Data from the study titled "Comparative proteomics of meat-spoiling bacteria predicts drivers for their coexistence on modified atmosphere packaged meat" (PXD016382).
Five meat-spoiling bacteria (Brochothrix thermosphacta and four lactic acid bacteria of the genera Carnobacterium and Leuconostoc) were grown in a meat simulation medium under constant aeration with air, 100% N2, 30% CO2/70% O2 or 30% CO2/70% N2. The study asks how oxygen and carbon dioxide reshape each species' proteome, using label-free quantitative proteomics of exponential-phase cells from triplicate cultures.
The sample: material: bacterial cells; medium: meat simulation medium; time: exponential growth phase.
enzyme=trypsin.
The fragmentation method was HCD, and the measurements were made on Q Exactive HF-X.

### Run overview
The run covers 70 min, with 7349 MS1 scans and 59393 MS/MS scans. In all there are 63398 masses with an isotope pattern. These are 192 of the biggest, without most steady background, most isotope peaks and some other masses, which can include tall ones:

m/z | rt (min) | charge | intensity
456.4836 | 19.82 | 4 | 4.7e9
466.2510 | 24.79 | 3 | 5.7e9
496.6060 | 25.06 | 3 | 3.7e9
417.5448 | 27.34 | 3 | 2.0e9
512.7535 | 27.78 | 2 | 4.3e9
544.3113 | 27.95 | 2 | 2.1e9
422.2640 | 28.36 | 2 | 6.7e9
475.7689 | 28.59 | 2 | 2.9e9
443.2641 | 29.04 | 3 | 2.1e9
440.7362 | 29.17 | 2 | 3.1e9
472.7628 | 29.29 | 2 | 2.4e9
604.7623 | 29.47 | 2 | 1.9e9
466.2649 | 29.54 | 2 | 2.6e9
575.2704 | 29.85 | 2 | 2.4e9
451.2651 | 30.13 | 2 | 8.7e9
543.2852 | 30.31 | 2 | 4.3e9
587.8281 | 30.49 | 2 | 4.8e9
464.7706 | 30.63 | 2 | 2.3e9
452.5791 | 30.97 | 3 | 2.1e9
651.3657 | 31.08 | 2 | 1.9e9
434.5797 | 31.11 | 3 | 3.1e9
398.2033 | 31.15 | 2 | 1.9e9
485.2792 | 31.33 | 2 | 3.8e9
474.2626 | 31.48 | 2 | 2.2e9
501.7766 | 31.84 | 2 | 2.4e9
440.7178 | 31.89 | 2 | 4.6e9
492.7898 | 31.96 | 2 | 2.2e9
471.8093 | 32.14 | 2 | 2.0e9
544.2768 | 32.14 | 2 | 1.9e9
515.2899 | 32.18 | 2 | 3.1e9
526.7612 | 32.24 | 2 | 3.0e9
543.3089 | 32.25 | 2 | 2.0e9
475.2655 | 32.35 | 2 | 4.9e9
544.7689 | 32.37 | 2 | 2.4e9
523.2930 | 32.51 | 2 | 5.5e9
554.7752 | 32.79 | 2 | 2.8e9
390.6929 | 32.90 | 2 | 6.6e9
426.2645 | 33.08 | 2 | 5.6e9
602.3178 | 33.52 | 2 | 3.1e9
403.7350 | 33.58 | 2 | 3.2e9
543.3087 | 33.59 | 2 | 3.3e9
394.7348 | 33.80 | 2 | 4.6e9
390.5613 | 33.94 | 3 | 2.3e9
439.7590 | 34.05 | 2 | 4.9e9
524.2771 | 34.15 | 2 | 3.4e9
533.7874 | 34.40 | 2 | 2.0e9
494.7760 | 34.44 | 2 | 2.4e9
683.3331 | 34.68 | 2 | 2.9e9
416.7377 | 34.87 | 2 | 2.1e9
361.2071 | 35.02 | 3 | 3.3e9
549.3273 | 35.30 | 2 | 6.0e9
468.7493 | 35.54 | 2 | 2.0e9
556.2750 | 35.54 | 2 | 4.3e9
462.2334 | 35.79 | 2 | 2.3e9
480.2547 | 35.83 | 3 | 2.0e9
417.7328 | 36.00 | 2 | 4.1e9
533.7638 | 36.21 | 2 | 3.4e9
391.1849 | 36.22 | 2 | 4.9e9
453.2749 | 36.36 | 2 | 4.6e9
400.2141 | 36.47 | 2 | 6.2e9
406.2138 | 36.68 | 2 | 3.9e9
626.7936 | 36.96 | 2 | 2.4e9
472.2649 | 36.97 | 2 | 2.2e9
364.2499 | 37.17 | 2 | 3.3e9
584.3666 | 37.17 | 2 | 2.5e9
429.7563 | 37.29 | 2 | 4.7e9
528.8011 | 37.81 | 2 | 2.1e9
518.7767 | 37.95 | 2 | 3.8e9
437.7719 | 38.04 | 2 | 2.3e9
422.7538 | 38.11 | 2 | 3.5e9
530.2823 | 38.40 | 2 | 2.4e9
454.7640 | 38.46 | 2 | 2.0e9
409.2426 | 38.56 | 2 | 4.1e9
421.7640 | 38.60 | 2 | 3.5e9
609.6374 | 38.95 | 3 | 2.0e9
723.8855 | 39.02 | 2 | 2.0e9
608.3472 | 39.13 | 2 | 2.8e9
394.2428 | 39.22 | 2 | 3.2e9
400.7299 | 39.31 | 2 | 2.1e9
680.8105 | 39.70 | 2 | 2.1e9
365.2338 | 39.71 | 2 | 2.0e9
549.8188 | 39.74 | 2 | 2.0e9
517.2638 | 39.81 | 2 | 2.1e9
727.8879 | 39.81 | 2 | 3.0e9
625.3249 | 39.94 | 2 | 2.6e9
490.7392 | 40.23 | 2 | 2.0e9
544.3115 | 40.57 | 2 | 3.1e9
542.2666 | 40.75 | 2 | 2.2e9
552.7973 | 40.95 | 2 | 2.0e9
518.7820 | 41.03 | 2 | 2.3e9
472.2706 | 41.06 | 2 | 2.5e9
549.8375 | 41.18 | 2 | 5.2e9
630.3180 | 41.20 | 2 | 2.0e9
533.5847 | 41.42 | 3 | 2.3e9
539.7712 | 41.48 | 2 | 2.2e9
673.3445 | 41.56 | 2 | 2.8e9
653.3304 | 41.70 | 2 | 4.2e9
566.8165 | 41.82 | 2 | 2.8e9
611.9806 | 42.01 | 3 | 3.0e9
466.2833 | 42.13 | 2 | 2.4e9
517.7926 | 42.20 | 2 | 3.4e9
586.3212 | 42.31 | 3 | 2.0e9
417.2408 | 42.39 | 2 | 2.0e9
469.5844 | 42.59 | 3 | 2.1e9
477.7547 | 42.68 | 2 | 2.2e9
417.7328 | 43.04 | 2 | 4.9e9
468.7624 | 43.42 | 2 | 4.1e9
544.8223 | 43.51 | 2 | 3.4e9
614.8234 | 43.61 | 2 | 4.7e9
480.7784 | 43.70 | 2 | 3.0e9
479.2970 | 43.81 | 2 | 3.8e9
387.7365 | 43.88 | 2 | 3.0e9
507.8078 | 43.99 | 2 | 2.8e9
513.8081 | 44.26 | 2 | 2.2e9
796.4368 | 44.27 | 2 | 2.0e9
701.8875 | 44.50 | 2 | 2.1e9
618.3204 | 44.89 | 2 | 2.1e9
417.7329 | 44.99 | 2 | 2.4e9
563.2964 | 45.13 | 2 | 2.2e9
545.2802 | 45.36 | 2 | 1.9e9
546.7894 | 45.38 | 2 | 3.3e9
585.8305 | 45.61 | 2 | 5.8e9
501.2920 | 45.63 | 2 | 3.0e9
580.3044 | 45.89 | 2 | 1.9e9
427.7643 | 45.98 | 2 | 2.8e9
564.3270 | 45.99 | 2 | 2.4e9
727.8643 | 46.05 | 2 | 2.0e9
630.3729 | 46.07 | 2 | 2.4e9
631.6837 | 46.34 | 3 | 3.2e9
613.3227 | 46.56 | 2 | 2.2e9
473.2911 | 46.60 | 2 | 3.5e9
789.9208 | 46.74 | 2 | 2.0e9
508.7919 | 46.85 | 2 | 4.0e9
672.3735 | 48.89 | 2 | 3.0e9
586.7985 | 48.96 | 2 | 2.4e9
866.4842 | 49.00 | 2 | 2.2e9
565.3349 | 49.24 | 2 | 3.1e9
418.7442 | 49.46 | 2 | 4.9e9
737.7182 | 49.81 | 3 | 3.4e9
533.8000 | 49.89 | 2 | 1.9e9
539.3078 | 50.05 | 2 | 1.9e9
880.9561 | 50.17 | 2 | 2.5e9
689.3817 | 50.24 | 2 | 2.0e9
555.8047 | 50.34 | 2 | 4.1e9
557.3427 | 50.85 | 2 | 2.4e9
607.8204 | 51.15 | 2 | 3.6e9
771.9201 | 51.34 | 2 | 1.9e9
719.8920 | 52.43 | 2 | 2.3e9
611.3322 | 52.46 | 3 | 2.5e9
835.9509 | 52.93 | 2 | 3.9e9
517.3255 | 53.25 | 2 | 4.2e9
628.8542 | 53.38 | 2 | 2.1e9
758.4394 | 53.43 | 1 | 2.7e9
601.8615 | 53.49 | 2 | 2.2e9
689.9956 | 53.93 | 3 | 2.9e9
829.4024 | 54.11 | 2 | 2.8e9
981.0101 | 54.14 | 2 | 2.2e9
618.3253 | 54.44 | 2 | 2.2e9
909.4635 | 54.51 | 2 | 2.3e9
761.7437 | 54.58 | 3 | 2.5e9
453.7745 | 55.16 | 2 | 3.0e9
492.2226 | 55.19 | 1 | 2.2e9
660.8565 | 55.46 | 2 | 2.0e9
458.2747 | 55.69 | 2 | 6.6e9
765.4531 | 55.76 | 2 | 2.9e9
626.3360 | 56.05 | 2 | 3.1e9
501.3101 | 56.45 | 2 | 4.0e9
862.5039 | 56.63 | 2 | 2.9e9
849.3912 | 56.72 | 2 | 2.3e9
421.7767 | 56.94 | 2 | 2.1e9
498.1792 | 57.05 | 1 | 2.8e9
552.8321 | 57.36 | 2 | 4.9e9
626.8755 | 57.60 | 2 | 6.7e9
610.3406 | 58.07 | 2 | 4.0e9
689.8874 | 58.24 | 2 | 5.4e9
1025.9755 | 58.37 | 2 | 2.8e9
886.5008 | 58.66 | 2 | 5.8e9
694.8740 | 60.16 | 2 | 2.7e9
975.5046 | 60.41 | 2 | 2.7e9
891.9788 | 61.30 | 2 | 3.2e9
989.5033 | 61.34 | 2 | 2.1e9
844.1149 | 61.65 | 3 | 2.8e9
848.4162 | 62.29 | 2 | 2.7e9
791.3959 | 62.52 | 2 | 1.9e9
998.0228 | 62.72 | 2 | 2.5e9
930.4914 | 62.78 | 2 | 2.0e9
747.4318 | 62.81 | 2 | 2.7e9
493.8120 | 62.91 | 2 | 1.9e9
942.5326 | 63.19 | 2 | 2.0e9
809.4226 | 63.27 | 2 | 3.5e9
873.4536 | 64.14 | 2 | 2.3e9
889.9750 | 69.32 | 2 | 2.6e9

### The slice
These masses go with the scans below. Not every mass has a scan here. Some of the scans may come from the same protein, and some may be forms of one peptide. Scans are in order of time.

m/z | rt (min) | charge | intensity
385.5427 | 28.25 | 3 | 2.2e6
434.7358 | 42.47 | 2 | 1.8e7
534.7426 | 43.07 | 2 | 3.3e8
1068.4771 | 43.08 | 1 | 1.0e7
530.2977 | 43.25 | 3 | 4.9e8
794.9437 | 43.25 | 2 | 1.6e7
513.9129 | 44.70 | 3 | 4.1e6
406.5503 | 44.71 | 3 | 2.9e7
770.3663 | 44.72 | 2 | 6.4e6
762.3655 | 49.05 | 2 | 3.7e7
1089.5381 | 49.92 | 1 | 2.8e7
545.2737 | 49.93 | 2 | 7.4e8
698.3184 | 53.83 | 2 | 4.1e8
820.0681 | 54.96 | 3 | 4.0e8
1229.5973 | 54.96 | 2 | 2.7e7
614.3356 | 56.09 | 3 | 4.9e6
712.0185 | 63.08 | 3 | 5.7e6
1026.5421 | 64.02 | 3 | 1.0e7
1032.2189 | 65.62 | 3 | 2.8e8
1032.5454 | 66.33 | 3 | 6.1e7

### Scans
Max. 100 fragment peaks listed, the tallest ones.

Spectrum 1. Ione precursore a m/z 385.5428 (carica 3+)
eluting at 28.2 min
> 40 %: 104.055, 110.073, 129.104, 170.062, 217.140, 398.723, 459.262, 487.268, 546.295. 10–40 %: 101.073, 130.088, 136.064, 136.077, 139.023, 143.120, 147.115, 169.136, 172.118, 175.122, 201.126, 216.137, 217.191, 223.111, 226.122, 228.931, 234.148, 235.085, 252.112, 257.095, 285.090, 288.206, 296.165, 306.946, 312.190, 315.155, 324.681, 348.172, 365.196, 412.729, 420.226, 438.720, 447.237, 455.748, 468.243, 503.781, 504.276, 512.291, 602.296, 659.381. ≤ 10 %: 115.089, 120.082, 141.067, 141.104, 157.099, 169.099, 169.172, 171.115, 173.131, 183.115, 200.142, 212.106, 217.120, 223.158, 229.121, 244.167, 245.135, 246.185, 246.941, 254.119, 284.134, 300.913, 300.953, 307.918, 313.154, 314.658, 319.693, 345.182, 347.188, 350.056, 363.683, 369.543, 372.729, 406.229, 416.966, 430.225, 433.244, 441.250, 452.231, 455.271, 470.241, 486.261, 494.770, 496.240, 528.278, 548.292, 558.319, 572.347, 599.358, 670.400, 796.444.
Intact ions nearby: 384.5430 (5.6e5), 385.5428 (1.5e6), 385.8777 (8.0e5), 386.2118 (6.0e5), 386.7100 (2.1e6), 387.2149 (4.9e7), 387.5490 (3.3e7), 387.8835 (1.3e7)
Ions assigned: Imm-Q (101.073), Imm-M (104.055), Imm-H (110.073), y1-H2O (129.104), y1-NH3 (130.088), y1 (147.115), y2-H2O (216.137), y2-NH3 (217.120), a2 (217.140), y2 (234.148), b2 (245.135), b5-H2O++ (296.165), internal-SPQ (313.154), y3-NH3 (345.182), internal-LNH (365.196), y7++ (398.723), y4-H2O (441.250), y8-NH3++ (447.237), b8-H2O++ (452.231), y8++ (455.748), y4 (459.262), a4 (468.243), b4 (496.240), y9-NH3++ (503.781), y9++ (512.291), y5-H2O (528.278), y5 (546.295), y6 (659.381), y7 (796.444)
Match: MLNHISPQSK
Match confidence: 0.99

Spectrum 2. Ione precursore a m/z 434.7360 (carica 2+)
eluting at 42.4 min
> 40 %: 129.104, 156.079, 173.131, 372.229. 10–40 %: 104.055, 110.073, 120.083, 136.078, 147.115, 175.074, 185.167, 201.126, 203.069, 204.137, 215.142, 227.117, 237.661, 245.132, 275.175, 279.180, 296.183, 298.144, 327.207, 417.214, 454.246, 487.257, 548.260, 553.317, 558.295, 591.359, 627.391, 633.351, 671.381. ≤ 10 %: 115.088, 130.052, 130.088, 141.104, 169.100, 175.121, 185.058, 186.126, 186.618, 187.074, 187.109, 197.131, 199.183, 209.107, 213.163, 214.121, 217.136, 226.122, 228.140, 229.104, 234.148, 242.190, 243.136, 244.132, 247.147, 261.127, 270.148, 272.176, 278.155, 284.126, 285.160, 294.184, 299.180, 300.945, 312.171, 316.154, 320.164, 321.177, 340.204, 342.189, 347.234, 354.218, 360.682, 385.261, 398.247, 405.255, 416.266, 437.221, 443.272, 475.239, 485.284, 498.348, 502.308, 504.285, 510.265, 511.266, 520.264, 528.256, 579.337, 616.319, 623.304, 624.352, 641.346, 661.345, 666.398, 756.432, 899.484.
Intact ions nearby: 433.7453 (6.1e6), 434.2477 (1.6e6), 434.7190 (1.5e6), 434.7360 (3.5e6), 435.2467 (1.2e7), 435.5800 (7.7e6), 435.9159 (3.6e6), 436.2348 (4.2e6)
Ions assigned: Imm-H (110.073), y1 (156.079), a2 (175.074), b2-H2O (185.058), b2 (203.069), y2-H2O (209.107), y2 (227.117), b3-H2O (298.144), b3 (316.154), internal-LVN (327.207), y3 (340.204), internal-VNLA (398.247), y4-NH3 (437.221), y4 (454.246), y5 (553.317), y6 (666.398)
Match: DSLVNLAH
Match confidence: 0.99

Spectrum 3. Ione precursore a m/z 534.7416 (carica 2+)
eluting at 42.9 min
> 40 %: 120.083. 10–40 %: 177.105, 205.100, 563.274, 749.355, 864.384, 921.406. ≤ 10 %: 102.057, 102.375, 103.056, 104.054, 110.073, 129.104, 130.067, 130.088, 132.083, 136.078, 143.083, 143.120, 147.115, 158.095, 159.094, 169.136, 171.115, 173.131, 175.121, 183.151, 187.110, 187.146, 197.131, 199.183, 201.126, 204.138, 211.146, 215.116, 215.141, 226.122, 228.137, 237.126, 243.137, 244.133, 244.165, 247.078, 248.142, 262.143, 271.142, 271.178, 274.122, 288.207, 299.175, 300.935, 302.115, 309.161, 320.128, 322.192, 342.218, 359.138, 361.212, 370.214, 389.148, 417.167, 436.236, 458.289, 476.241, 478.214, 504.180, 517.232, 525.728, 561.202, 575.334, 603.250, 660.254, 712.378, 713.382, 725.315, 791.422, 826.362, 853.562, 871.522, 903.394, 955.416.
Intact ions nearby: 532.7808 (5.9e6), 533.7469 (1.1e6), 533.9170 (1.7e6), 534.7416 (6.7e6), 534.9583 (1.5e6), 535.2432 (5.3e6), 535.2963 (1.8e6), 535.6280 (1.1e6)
Ions assigned: Imm-F (120.083), y1-H2O (129.104), y1-NH3 (130.088), y1 (147.115), Imm-W (159.094), a2 (177.105), b2 (205.100), y2-H2O (244.133), y2 (262.143), internal-WS (274.122), b3-H2O (302.115), b3 (320.128), internal-GDW (359.138), y3 (361.212), internal-DWS (389.148), internal-SDVD (417.167), y4 (476.241), internal-DWSD (504.180), y5 (563.274), y6 (749.355), y7 (864.384), y8-H2O (903.394), y8 (921.406)
Match: FGDWSDVDK
Match confidence: 0.99

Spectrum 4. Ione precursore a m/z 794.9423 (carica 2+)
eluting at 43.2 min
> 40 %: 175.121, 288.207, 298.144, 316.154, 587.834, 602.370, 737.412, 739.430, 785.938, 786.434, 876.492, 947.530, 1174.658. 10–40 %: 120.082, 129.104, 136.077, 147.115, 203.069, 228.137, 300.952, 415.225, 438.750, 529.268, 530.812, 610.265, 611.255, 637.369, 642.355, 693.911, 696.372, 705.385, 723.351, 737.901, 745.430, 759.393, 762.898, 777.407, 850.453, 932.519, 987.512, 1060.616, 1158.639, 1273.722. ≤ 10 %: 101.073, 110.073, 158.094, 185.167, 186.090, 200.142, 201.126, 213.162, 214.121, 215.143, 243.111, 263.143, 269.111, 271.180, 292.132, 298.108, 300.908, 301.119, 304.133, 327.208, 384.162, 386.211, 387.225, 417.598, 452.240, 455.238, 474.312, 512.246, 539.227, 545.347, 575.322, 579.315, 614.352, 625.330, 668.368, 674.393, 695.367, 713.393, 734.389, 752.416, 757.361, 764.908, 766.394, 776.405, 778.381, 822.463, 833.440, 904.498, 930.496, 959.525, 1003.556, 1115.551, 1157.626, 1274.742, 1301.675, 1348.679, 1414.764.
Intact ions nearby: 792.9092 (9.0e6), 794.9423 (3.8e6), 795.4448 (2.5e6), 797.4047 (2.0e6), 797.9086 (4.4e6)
Against scan 2, this peptide measures about 720.41 Da heavier. Shared peaks include scan 2's b2 and b3. Moved by the same mass: that scan's y1 to 876.492 (y8 here), y2 to 947.530 (y9 here), y3 to 1060.616 (y10 here), y4 to 1174.658 (y11 here), y5 to 1273.722 (y12 here).
Ions assigned: Imm-H (110.073), y1-NH3 (158.094), y1 (175.121), internal-LV-CO (185.167), internal-NL-CO (200.142), internal-SL (201.126), b2 (203.069), internal-LV (213.162), internal-VN (214.121), internal-NL (228.137), y2-NH3 (271.180), y2 (288.207), b3-H2O (298.144), b3 (316.154), internal-LVN (327.208), b4 (415.225), y8++ (438.750), y4 (474.312), b5-NH3 (512.246), b5 (529.268), y10++ (530.812), y5 (545.347), y11-NH3++ (579.315), y11++ (587.834), y6 (602.370), b6-NH3 (625.330), y12++ (637.369), b6 (642.355), y13++ (693.911), b7-NH3 (696.372), b7 (713.393), y7 (739.430), parent-H2O++ (785.938), parent-NH3++ (786.434), a8 (822.463), b8 (850.453), y8 (876.492), y9-NH3 (930.496), y9 (947.530), a9 (959.525), b9 (987.512), y10 (1060.616), y11-NH3 (1157.626), y11 (1174.658), y12 (1273.722), b13 (1301.675), b14 (1414.764)
Match: DSLVNLAHHGASVIR
Match confidence: 0.99

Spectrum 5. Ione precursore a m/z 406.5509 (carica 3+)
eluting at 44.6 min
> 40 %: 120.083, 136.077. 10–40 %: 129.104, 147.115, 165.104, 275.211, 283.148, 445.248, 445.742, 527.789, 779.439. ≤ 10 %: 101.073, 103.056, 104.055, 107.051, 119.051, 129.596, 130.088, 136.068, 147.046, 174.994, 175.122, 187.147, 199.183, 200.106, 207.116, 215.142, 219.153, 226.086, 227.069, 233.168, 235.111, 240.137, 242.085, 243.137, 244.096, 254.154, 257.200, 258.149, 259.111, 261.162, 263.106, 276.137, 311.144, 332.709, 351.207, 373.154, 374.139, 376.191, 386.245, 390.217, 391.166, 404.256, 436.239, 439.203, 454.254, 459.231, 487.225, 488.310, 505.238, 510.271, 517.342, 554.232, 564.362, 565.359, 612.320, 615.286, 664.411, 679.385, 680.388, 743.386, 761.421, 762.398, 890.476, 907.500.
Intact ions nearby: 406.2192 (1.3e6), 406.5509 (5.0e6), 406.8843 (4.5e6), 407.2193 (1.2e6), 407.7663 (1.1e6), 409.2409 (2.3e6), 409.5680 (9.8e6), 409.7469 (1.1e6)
Ions assigned: Imm-Q (101.073), Imm-F (120.083), y1-H2O (129.104), y2-NH3++ (129.596), y1-NH3 (130.088), Imm-Y (136.077), y1 (147.115), internal-LE-CO (215.142), internal-FL-CO (233.168), internal-DF-CO (235.111), internal-EK-H2O (240.137), internal-LE (243.137), internal-QD (244.096), y2-H2O (257.200), internal-EK (258.149), internal-FL (261.162), internal-DF (263.106), y2 (275.211), internal-FQ (276.137), a2 (283.148), b2 (311.144), y5++ (332.709), internal-DFL (376.191), y3-H2O (386.245), internal-FQD (391.166), y3 (404.256), b3 (439.203), y7-H2O++ (445.248), y7-NH3++ (445.742), y7++ (454.254), internal-DFLE (505.238), y4 (517.342), y8++ (527.789), b4 (554.232), y5 (664.411), y6 (779.439), y7-NH3 (890.476), y7 (907.500)
Match: YFQDFLEKK
Match confidence: 0.99

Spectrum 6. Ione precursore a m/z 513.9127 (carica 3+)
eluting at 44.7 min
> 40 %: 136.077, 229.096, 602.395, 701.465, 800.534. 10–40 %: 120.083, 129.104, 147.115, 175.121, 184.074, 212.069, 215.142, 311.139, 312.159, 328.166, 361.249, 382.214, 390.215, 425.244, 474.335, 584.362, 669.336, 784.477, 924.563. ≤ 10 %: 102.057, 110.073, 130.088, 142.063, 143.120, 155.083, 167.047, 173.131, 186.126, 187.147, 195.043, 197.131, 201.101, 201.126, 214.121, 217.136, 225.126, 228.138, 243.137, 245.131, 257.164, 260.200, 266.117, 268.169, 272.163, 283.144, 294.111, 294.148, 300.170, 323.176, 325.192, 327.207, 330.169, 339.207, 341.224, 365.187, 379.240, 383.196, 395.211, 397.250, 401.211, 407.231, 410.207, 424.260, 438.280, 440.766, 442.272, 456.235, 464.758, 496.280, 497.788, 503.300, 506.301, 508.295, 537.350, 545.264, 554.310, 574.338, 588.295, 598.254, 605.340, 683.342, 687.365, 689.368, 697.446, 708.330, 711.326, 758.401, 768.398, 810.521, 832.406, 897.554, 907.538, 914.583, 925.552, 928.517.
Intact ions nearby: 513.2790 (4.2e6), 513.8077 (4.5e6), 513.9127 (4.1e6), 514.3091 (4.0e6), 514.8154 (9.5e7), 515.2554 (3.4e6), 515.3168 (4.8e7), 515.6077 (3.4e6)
Ions assigned: Imm-E (102.057), Imm-F (120.083), y1-H2O (129.104), y1-NH3 (130.088), Imm-Y (136.077), y1 (147.115), y2 (260.200), b3-NH3 (312.159), b5 (545.264), y4 (554.310), y5-CH4SO (605.340), y5 (669.336), b6 (708.330), y6-CH4SO (768.398), y6 (832.406)
Match: KEASEYYDM[Oxidation]FLK
Match confidence: 0.90
Likely co-fragmented peptide: NNVVQLTLK, charge 2, m/z 514.81; its peaks: b2 (229.096), b3 (328.166), y3 (361.249), y4 (474.335), y5 (602.395), y6 (701.465), y7 (800.534), y8 (914.583)

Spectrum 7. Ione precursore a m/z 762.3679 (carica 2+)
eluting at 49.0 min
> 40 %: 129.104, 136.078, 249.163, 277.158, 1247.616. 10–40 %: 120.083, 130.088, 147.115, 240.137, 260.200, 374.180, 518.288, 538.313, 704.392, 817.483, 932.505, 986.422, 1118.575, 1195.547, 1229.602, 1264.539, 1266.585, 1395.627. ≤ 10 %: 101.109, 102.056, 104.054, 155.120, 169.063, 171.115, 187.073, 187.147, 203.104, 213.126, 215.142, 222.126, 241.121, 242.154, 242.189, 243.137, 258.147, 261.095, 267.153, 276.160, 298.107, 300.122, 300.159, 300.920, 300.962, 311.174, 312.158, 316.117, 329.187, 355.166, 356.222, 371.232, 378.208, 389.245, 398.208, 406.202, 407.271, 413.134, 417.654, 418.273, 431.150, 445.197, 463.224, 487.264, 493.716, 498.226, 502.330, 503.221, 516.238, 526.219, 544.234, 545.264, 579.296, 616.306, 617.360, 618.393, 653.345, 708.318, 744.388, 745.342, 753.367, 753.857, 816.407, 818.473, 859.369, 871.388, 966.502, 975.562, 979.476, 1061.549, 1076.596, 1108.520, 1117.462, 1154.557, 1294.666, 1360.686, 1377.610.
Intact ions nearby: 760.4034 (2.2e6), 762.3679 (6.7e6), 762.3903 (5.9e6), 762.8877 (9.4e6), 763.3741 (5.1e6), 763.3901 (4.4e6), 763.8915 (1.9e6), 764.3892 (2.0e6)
Compared with scan 6, the neutral mass is about 16.00 Da lighter. The peaks in common include scan 6's b5, y1 and y2. Shifted by that mass: scan 6's y4 to 538.313, y5 to 653.345, y6 to 816.407.
Ions assigned: a1 (101.109), Imm-E (102.056), Imm-M (104.054), Imm-F (120.083), y1-H2O (129.104), y1-NH3 (130.088), Imm-Y (136.078), y1 (147.115), b2-H2O (240.137), b2-NH3 (241.121), y2-H2O (242.189), b2 (258.147), y2 (260.200), b3-H2O (311.174), b3-NH3 (312.158), b3 (329.187), b4-H2O (398.208), y3 (407.271), b8++ (493.716), y4 (538.313), b5 (545.264), y5 (653.345), parent-H2O++ (753.367), parent-NH3++ (753.857), y6 (816.407), b7 (871.388), y7 (979.476), b8 (986.422), y8 (1108.520), b9 (1117.462), y9 (1195.547), b10 (1264.539), y10 (1266.585), b11 (1377.610), y11 (1395.627)
Match: KEASEYYDMFLK
Match confidence: 0.99
Likely co-fragmented peptide: YLEGEDISVEELK, charge 2, m/z 762.39; its peaks: b2 (277.158), y3 (389.245), b3 (406.202), b4 (463.224), y4 (518.288), y5 (617.360), y6 (704.392), y7 (817.483), y8 (932.505), y9 (1061.549), y10 (1118.575), y11 (1247.616)

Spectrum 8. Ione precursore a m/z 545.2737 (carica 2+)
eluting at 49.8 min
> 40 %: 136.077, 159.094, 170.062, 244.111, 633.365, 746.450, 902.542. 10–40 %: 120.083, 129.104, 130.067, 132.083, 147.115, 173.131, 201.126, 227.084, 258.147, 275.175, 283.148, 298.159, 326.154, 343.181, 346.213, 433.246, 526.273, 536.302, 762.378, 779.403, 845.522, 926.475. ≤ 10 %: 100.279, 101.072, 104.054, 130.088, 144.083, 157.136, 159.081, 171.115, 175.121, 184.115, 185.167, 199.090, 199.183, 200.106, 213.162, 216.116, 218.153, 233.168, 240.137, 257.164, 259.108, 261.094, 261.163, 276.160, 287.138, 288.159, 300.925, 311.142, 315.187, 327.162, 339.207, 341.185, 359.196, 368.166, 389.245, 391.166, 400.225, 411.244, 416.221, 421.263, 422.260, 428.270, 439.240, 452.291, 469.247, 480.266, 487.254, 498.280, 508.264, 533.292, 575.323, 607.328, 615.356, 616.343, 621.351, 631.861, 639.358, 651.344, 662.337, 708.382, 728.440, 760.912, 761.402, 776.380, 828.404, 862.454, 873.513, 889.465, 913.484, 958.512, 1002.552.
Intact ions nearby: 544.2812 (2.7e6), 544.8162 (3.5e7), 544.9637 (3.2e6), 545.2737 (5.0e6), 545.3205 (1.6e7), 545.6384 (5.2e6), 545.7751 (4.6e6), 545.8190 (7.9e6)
Relative to scan 5, this peptide measures about 128.10 Da lighter. Shared peaks include that scan's b2 and y1. Moved by the same mass: that scan's y3 to 276.160 (y2 here), y4 to 389.245 (y3 here), y6 to 651.344 (y5 here), y7 to 779.403 (y6 here).
Ions assigned: Imm-Q (101.072), Imm-F (120.083), y1-H2O (129.104), y1-NH3 (130.088), Imm-Y (136.077), y1 (147.115), y2-H2O (258.147), y2 (276.160), a2 (283.148), b2 (311.142), y3 (389.245), y5 (651.344), y6-NH3 (762.378), y6 (779.403), y7 (926.475)
Match: YFQDFLEK
Match confidence: 0.99
Likely co-fragmented peptide: WGVISLSAQK, charge 2, m/z 544.82; its peaks: b2 (244.111), y2 (275.175), b3 (343.181), y3 (346.213), y4 (433.246), y6 (633.365), y7 (746.450), y8 (845.522), y9 (902.542)

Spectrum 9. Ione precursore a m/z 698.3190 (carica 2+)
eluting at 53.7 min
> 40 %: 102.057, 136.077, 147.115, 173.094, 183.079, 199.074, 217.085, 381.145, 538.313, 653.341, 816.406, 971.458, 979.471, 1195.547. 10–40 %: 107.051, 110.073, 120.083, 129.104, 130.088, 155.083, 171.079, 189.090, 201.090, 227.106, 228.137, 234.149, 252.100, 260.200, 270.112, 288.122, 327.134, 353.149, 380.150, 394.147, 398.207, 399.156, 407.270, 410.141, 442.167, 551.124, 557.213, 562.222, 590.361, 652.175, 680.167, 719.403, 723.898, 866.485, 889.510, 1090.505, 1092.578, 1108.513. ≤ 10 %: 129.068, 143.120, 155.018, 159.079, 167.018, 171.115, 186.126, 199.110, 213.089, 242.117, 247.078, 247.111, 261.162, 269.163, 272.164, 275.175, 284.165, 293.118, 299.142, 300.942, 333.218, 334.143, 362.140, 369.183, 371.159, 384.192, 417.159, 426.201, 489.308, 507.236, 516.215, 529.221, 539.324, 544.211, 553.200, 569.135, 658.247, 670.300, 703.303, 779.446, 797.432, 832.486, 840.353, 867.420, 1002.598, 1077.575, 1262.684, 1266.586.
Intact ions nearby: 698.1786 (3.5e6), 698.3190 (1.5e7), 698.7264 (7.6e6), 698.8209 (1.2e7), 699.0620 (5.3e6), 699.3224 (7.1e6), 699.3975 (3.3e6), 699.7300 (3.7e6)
Compared with scan 7, this peptide measures about 128.10 Da lighter. Shared peaks include that scan's y3, y4, y5, y6, y7, y8, y9 and y10. Shifted by that mass: scan 7's b3 to 201.090 (b2 here).
Ions assigned: a1 (102.057), Imm-F (120.083), y1-H2O (129.104), y1-NH3 (130.088), Imm-Y (136.077), y1 (147.115), internal-AS (159.079), a2 (173.094), b2-H2O (183.079), internal-SE-CO (189.090), internal-SE-H2O (199.074), b2 (201.090), internal-SE (217.085), internal-DM (247.078), y2 (260.200), internal-FL (261.162), b3-H2O (270.112), b3 (288.122), internal-EY (293.118), internal-SEY-H2O (362.140), internal-SEY (380.150), internal-DMF (394.147), b4-H2O (399.156), y3 (407.270), internal-YDM (410.141), internal-YYD (442.167), internal-DMFL (507.236), y4 (538.313), internal-YDMF (557.213), b5-H2O (562.222), y5 (653.341), y6 (816.406), y7 (979.471), y8-H2O (1090.505), y8 (1108.513), y9 (1195.547), y10 (1266.586)
Match: EASEYYDMFLK
Match confidence: 0.99
Likely co-fragmented peptide: DPNVPEFDVDHI, charge 2, m/z 698.83; its peaks: b2 (213.089), y2 (269.163), b3 (327.134), y3 (384.192), b4 (426.201), y8 (971.458)

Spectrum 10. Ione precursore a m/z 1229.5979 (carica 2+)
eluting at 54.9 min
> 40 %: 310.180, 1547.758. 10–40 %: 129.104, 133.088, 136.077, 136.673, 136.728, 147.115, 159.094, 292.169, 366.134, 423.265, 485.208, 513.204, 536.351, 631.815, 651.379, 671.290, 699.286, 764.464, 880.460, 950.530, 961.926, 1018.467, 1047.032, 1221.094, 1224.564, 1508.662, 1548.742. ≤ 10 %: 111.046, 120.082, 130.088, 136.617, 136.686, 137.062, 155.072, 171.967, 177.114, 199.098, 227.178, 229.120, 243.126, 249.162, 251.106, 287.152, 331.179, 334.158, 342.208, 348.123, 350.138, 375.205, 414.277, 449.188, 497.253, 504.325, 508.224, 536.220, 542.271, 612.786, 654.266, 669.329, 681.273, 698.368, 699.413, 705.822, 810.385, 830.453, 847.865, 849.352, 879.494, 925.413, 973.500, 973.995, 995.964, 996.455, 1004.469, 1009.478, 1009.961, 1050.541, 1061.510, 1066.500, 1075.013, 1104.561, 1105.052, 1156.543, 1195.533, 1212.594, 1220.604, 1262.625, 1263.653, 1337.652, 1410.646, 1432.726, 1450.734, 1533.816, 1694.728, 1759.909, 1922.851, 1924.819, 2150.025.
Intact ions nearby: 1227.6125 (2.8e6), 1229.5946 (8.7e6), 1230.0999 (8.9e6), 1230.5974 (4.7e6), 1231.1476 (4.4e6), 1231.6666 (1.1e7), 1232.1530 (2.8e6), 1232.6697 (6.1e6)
Ions assigned: Imm-F (120.082), y1-H2O (129.104), y1-NH3 (130.088), Imm-Y (136.077), y1 (147.115), Imm-W (159.094), internal-LI (227.178), internal-DI (229.120), b2 (251.106), y2-H2O (292.169), y2 (310.180), internal-FW (334.158), internal-IDL (342.208), b3-H2O (348.123), internal-SDF (350.138), b3 (366.134), y3 (423.265), internal-DFW (449.188), a4 (485.208), internal-PENR (497.253), b4 (513.204), internal-SDFW (536.220), y4 (536.351), y5 (651.379), a5 (671.290), b5-H2O (681.273), b5 (699.286), y6 (764.464), b14++ (847.865), y7 (879.494), y15++ (880.460), y8 (950.530), b16++ (961.926), y16++ (973.500), y16++ isotope (973.995), b17-NH3++ (1009.961), b17++ (1018.467), y17++ (1047.032), b18-NH3++ (1066.500), b18++ (1075.013), b19++ (1156.543), b9 (1195.533), parent-NH3++ (1221.094), y11 (1263.653), b12 (1508.662), y13 (1533.816), b14 (1694.728), y15 (1759.909), b16 (1922.851)
Match: YSDFWPENRPTDADIDLIYK
Match confidence: 0.99

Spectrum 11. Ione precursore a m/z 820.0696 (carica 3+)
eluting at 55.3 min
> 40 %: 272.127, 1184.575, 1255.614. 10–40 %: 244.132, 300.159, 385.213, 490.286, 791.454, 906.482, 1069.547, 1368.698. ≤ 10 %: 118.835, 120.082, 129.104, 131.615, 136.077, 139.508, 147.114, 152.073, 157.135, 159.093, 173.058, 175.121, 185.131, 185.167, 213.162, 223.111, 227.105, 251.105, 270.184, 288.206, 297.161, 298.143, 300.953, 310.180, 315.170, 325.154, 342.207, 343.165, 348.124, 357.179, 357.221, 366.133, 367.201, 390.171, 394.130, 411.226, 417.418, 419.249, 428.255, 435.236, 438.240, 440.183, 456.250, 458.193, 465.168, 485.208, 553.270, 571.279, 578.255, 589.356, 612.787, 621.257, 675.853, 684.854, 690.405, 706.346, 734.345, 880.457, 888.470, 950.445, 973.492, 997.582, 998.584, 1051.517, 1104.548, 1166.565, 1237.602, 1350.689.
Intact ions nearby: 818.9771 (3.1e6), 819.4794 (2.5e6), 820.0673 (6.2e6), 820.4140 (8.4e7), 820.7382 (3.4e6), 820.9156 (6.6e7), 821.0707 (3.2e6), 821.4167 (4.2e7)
Same neutral mass as scan 10, in a different charge state and at about the same time. Shared peaks include that scan's b2, b3, y1, y2, y15++ and y16++.
Ions assigned: Imm-F (120.082), y1-H2O (129.104), Imm-Y (136.077), y1 (147.114), Imm-W (159.093), a2 (223.111), b2 (251.105), y2 (310.180), b3-H2O (348.124), b3 (366.133), y15++ (880.457), y16++ (973.492), y18++ (1104.548)
Match: YSDFWPENRPTDADIDLIYK
Match confidence: 0.90
Likely co-fragmented peptide: DGVIADYDTTVAMIR, charge 2, m/z 820.41; its peaks: b2 (173.058), y1 (175.121), b3 (272.127), y2 (288.206), b4 (385.213), y3 (419.249), b5 (456.250), y4 (490.286), b6 (571.279), y5 (589.356), y6 (690.405), b7 (734.345), y7 (791.454), y8 (906.482), y9 (1069.547), y10 (1184.575), y11 (1255.614), y12 (1368.698)

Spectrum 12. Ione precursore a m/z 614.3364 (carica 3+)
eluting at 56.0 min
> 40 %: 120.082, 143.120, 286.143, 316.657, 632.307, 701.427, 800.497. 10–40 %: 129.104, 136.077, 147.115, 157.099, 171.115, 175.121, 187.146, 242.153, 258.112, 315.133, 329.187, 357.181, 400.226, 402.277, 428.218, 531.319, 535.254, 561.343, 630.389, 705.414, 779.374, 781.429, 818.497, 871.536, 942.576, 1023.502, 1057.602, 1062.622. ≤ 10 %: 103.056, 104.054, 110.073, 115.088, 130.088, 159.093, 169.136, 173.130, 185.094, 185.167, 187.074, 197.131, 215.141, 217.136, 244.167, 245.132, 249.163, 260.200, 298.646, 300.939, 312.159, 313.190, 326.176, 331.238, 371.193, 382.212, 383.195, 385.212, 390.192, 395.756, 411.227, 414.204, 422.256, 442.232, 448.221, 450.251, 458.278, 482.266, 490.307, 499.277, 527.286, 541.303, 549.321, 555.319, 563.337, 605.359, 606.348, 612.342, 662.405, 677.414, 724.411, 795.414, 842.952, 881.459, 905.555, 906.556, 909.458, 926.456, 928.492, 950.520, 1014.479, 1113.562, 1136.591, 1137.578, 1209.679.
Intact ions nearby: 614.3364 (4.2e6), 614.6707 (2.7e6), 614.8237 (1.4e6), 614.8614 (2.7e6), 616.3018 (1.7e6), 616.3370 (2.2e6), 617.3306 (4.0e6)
Ions assigned: Imm-H (110.073), Imm-F (120.082), a2 (129.104), b2 (157.099), y1 (175.121), internal-PST (286.143), b4 (313.190), y6++ (316.657), y7++ (390.192), y4 (448.221), b10++ (458.278), y5 (535.254), b7 (606.348), y6 (632.307), a8 (677.414), b8 (705.414), y7 (779.374), b9 (818.497), y16++ (842.952), y8 (926.456), y9 (1023.502), b11 (1062.622), y10 (1136.591)
Match: GVVGGVHVLPFFPSTGDR
Match confidence: 0.99

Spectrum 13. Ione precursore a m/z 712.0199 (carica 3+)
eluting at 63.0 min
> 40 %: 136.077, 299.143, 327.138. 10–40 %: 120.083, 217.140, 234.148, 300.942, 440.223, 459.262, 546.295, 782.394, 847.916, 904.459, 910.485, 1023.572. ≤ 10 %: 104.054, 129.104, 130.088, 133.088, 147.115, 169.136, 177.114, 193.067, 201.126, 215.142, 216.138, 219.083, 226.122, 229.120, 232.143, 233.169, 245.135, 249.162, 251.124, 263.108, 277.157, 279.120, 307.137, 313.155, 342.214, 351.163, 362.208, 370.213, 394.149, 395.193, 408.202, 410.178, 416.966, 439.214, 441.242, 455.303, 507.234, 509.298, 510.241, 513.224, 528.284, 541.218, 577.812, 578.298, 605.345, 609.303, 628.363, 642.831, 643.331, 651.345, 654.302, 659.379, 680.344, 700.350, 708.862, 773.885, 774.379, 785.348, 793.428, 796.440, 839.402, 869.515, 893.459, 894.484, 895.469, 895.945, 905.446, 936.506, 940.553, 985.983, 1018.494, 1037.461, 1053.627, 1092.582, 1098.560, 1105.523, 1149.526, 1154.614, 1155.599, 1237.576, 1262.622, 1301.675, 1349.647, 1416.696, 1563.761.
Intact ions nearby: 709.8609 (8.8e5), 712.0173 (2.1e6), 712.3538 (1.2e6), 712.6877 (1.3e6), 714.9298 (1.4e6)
Compared with scan 1, the neutral mass is about 979.43 Da heavier. Shared peaks include that scan's y1, y2, y4, y5, y6 and y7.
Ions assigned: Imm-M (104.054), Imm-F (120.083), y1-H2O (129.104), y1-NH3 (130.088), Imm-Y (136.077), y1 (147.115), internal-IS (201.126), y2-H2O (216.138), internal-LM-CO (217.140), internal-PQ (226.122), y2 (234.148), internal-LM (245.135), internal-YL-CO (249.162), internal-MF-CO (251.124), internal-FD (263.108), internal-YL (277.157), internal-MF (279.120), a2 (299.143), internal-SPQ (313.155), b2 (327.138), y3 (362.208), internal-MFD (394.149), internal-YLM (408.202), internal-FDF (410.178), b3 (440.223), y4 (459.262), internal-LMFD (507.234), y5-H2O (528.284), internal-MFDF (541.218), y5 (546.295), y10++ (577.812), y11-NH3++ (642.831), y11-NH3++ isotope (643.331), y11++ (651.345), y6 (659.379), y12-NH3++ (700.350), y12++ (708.862), y13-NH3++ (773.885), y13++ (782.394), y7 (796.440), y14-NH3++ (839.402), y14++ (847.916), y8-NH3 (893.459), y15-NH3++ (895.945), y15++ (904.459), y8 (910.485), y16++ (985.983), y9 (1023.572), y10 (1154.614), y11 (1301.675)
Match: YYLMFDFMLNHISPQSK
Match confidence: 0.99

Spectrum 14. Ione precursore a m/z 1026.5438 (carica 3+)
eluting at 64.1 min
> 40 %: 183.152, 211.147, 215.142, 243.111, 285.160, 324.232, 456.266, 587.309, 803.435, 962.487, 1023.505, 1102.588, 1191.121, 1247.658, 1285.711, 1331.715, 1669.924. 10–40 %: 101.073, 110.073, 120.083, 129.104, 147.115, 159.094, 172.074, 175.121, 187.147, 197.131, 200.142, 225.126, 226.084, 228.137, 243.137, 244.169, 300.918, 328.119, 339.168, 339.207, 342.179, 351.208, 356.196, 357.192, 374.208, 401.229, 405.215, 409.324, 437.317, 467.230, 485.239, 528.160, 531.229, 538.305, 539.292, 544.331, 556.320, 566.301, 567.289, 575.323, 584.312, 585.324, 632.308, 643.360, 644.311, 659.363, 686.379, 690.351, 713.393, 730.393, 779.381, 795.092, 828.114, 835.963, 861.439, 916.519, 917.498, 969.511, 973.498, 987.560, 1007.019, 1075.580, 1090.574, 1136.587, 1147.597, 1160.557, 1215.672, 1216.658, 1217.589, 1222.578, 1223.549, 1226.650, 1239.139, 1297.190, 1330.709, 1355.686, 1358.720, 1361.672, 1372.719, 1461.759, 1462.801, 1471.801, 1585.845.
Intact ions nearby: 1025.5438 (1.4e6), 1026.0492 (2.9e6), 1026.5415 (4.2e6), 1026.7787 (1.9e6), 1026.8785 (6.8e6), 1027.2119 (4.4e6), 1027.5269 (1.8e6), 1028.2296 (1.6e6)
Ions assigned: Imm-Q (101.073), Imm-H (110.073), Imm-F (120.083), y1 (175.121), a2 (215.142), b2-H2O (225.126), b2 (243.137), b3-H2O (339.168), internal-NQV (342.179), internal-LNQ (356.196), b4-H2O (467.230), b4 (485.239), a5 (556.320), b5-H2O (566.301), b5-NH3 (567.289), b5 (584.312), y6 (632.308), y7 (779.381), y19++ (969.511), y9 (1023.505), y21++ (1090.574), y10 (1136.587), y22++ (1147.597), y23++ (1191.121), y24-NH3++ (1239.139), y24++ (1247.658), y25++ (1297.190), y12-NH3 (1355.686), y12 (1372.719), y13 (1471.801), y15 (1585.845)
Match: ELNQVLSNELN[Ammonia-loss]GVVGGVHVLPFFPSTGDR
Match confidence: 0.35

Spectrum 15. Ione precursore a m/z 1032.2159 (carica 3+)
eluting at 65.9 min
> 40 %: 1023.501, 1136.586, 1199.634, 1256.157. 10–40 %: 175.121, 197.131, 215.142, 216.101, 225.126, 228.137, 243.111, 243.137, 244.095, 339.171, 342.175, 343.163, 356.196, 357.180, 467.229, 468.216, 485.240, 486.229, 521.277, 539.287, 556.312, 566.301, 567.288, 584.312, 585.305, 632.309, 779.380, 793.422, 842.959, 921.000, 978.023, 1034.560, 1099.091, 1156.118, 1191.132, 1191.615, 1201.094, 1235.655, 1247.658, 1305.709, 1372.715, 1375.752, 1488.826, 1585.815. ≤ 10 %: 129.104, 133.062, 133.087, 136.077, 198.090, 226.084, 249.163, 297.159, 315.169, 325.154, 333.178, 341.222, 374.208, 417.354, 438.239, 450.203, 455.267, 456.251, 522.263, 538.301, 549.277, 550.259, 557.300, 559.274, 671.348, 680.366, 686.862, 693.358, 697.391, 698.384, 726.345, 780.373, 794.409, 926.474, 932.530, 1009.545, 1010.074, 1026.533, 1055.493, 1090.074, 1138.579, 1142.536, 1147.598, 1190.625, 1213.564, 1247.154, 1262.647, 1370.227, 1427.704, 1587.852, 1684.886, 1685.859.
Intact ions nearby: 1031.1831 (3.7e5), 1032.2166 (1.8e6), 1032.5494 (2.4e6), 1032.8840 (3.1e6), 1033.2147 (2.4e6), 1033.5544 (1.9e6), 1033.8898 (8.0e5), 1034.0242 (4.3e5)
Compared with scan 12, the neutral mass is about 1253.64 Da heavier. Shared peaks include that scan's y1, y6, y7, y9, y10 and y16++.
Ions assigned: y1 (175.121), a2 (215.142), y4-NH3++ (216.101), b2-H2O (225.126), internal-NE-H2O (226.084), internal-LN (228.137), internal-NQ (243.111), b2 (243.137), internal-NE (244.095), internal-LSN-H2O (297.159), internal-LSN (315.169), b3-H2O (339.171), internal-QVL (341.222), internal-PSTG (343.163), internal-LNQ (356.196), b3 (357.180), internal-LNQV (455.267), b4-H2O (467.229), b4-NH3 (468.216), b4 (485.240), a5 (556.312), b5-H2O (566.301), b5-NH3 (567.288), b5 (584.312), y6 (632.309), b6-NH3 (680.366), y12++ (686.862), b6 (697.391), y7 (779.380), y15++ (793.422), y16++ (842.959), y18++ (921.000), y19++ (978.023), y9 (1023.501), parent-NH3+++ (1026.533), y20++ (1034.560), y21-H2O++ (1090.074), y21++ (1099.091), y10 (1136.586), y22-NH3++ (1147.598), y22++ (1156.118), y23-H2O++ (1190.625), y23-H2O++ isotope (1191.132), y23++ (1199.634), y11 (1235.655), y24-H2O++ (1247.154), y24-NH3++ (1247.658), y24++ (1256.157), y25++ (1305.709), y12 (1372.715), y15 (1585.815), y16 (1684.886)
Match: ELNQVLSNELNGVVGGVHVLPFFPSTGDR
Match confidence: 0.99

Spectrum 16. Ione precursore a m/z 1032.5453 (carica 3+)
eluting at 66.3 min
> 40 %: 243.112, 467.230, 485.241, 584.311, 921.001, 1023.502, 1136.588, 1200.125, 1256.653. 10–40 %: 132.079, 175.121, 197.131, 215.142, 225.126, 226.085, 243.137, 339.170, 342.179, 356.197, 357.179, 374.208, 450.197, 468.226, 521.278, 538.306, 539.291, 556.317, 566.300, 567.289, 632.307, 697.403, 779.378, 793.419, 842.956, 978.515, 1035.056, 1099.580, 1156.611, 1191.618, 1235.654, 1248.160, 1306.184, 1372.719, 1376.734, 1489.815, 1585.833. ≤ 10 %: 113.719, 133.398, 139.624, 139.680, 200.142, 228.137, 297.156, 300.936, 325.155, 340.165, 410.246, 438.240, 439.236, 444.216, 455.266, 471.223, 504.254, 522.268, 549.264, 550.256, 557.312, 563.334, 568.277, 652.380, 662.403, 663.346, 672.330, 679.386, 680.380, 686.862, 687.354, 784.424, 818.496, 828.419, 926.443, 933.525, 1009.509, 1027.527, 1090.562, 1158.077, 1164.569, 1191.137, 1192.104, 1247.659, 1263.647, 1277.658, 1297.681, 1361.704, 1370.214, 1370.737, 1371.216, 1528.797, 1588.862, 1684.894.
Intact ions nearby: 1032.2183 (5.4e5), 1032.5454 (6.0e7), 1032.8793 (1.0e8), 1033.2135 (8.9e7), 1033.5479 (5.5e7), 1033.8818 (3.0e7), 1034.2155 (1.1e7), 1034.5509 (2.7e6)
Compared with scan 15, the neutral mass is about 0.99 Da heavier. Recurring here: that scan's y11, y12, y12++, y15, y15++, y16, y16++ and y18++. Shifted by that mass, divided by the ion's charge: that scan's y19++ to 978.515, y20++ to 1035.056, y21++ to 1099.580, y22++ to 1156.611, y23++ to 1200.125.
Ions assigned: y1 (175.121), internal-LN-CO (200.142), a2 (215.142), b2-H2O (225.126), internal-LN (228.137), internal-NQ (243.112), b2 (243.137), b3-H2O (339.170), internal-NQV (342.179), internal-LNQ (356.197), b3 (357.179), internal-LSNE (444.216), internal-LNQV (455.266), b4-H2O (467.230), b4 (485.241), a5 (556.317), b5-H2O (566.300), b5-NH3 (567.289), b5 (584.311), y6 (632.307), b6-H2O (679.386), y12++ (686.862), b6 (697.403), y7 (779.378), b7 (784.424), y15++ (793.419), y16++ (842.956), y18++ (921.001), y8 (926.443), y19++ (978.515), b9-H2O (1009.509), y9 (1023.502), b9 (1027.527), y20++ (1035.056), y21++ (1099.580), y10 (1136.588), y22++ (1156.611), y23++ (1200.125), y11 (1235.654), y24-H2O++ (1247.659), y24-H2O++ isotope (1248.160), y24++ (1256.653), y25-NH3++ (1297.681), y25++ (1306.184), y26-NH3++ (1361.704), y26++ (1370.214), y12 (1372.719), y14 (1528.797), y15 (1585.833), y16 (1684.894)
Match: ELNQVLSNELN[Deamidated]GVVGGVHVLPFFPSTGDR
Match confidence: 0.99

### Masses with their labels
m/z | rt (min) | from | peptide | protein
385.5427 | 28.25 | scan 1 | MLNHISPQSK | gtfA
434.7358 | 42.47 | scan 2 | DSLVNLAH | gtfA
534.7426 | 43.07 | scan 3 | FGDWSDVDK | gtfA
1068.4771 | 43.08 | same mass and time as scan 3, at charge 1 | FGDWSDVDK | gtfA
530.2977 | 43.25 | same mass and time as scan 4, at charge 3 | DSLVNLAHHGASVIR | gtfA
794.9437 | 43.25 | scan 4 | DSLVNLAHHGASVIR | gtfA
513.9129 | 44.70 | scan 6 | KEASEYYDM[Oxidation]FLK | gtfA
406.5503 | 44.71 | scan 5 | YFQDFLEKK | gtfA
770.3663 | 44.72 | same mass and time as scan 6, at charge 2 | KEASEYYDM[Oxidation]FLK | gtfA
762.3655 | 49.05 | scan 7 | KEASEYYDMFLK | gtfA
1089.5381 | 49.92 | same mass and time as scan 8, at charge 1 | YFQDFLEK | gtfA
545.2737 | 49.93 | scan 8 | YFQDFLEK | gtfA
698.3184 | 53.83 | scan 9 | EASEYYDMFLK | gtfA
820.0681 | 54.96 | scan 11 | YSDFWPENRPTDADIDLIYK | gtfA
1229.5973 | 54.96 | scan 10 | YSDFWPENRPTDADIDLIYK | gtfA
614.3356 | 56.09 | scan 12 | GVVGGVHVLPFFPSTGDR | gtfA
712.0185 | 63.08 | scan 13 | YYLMFDFMLNHISPQSK | gtfA
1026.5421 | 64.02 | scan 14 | ELNQVLSNELN[Ammonia-loss]GVVGGVHVLPFFPSTGDR (only a guess) | gtfA, if the peptide is right
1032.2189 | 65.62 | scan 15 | ELNQVLSNELNGVVGGVHVLPFFPSTGDR | gtfA
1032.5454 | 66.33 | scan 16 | ELNQVLSNELN[Deamidated]GVVGGVHVLPFFPSTGDR | gtfA

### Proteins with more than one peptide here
- Scans 1, 2, 3, 4, 5, 6, 7, 8, 9, 10, 11, 12, 13, 15 and 16: 12 peptides of Sucrose phosphorylase (gtfA, A0A9Q3SZL5). These scans cover residues 23-51, 65-73, 78-134 and 178-192 of its 483 residues. Scan 14 may belong here too.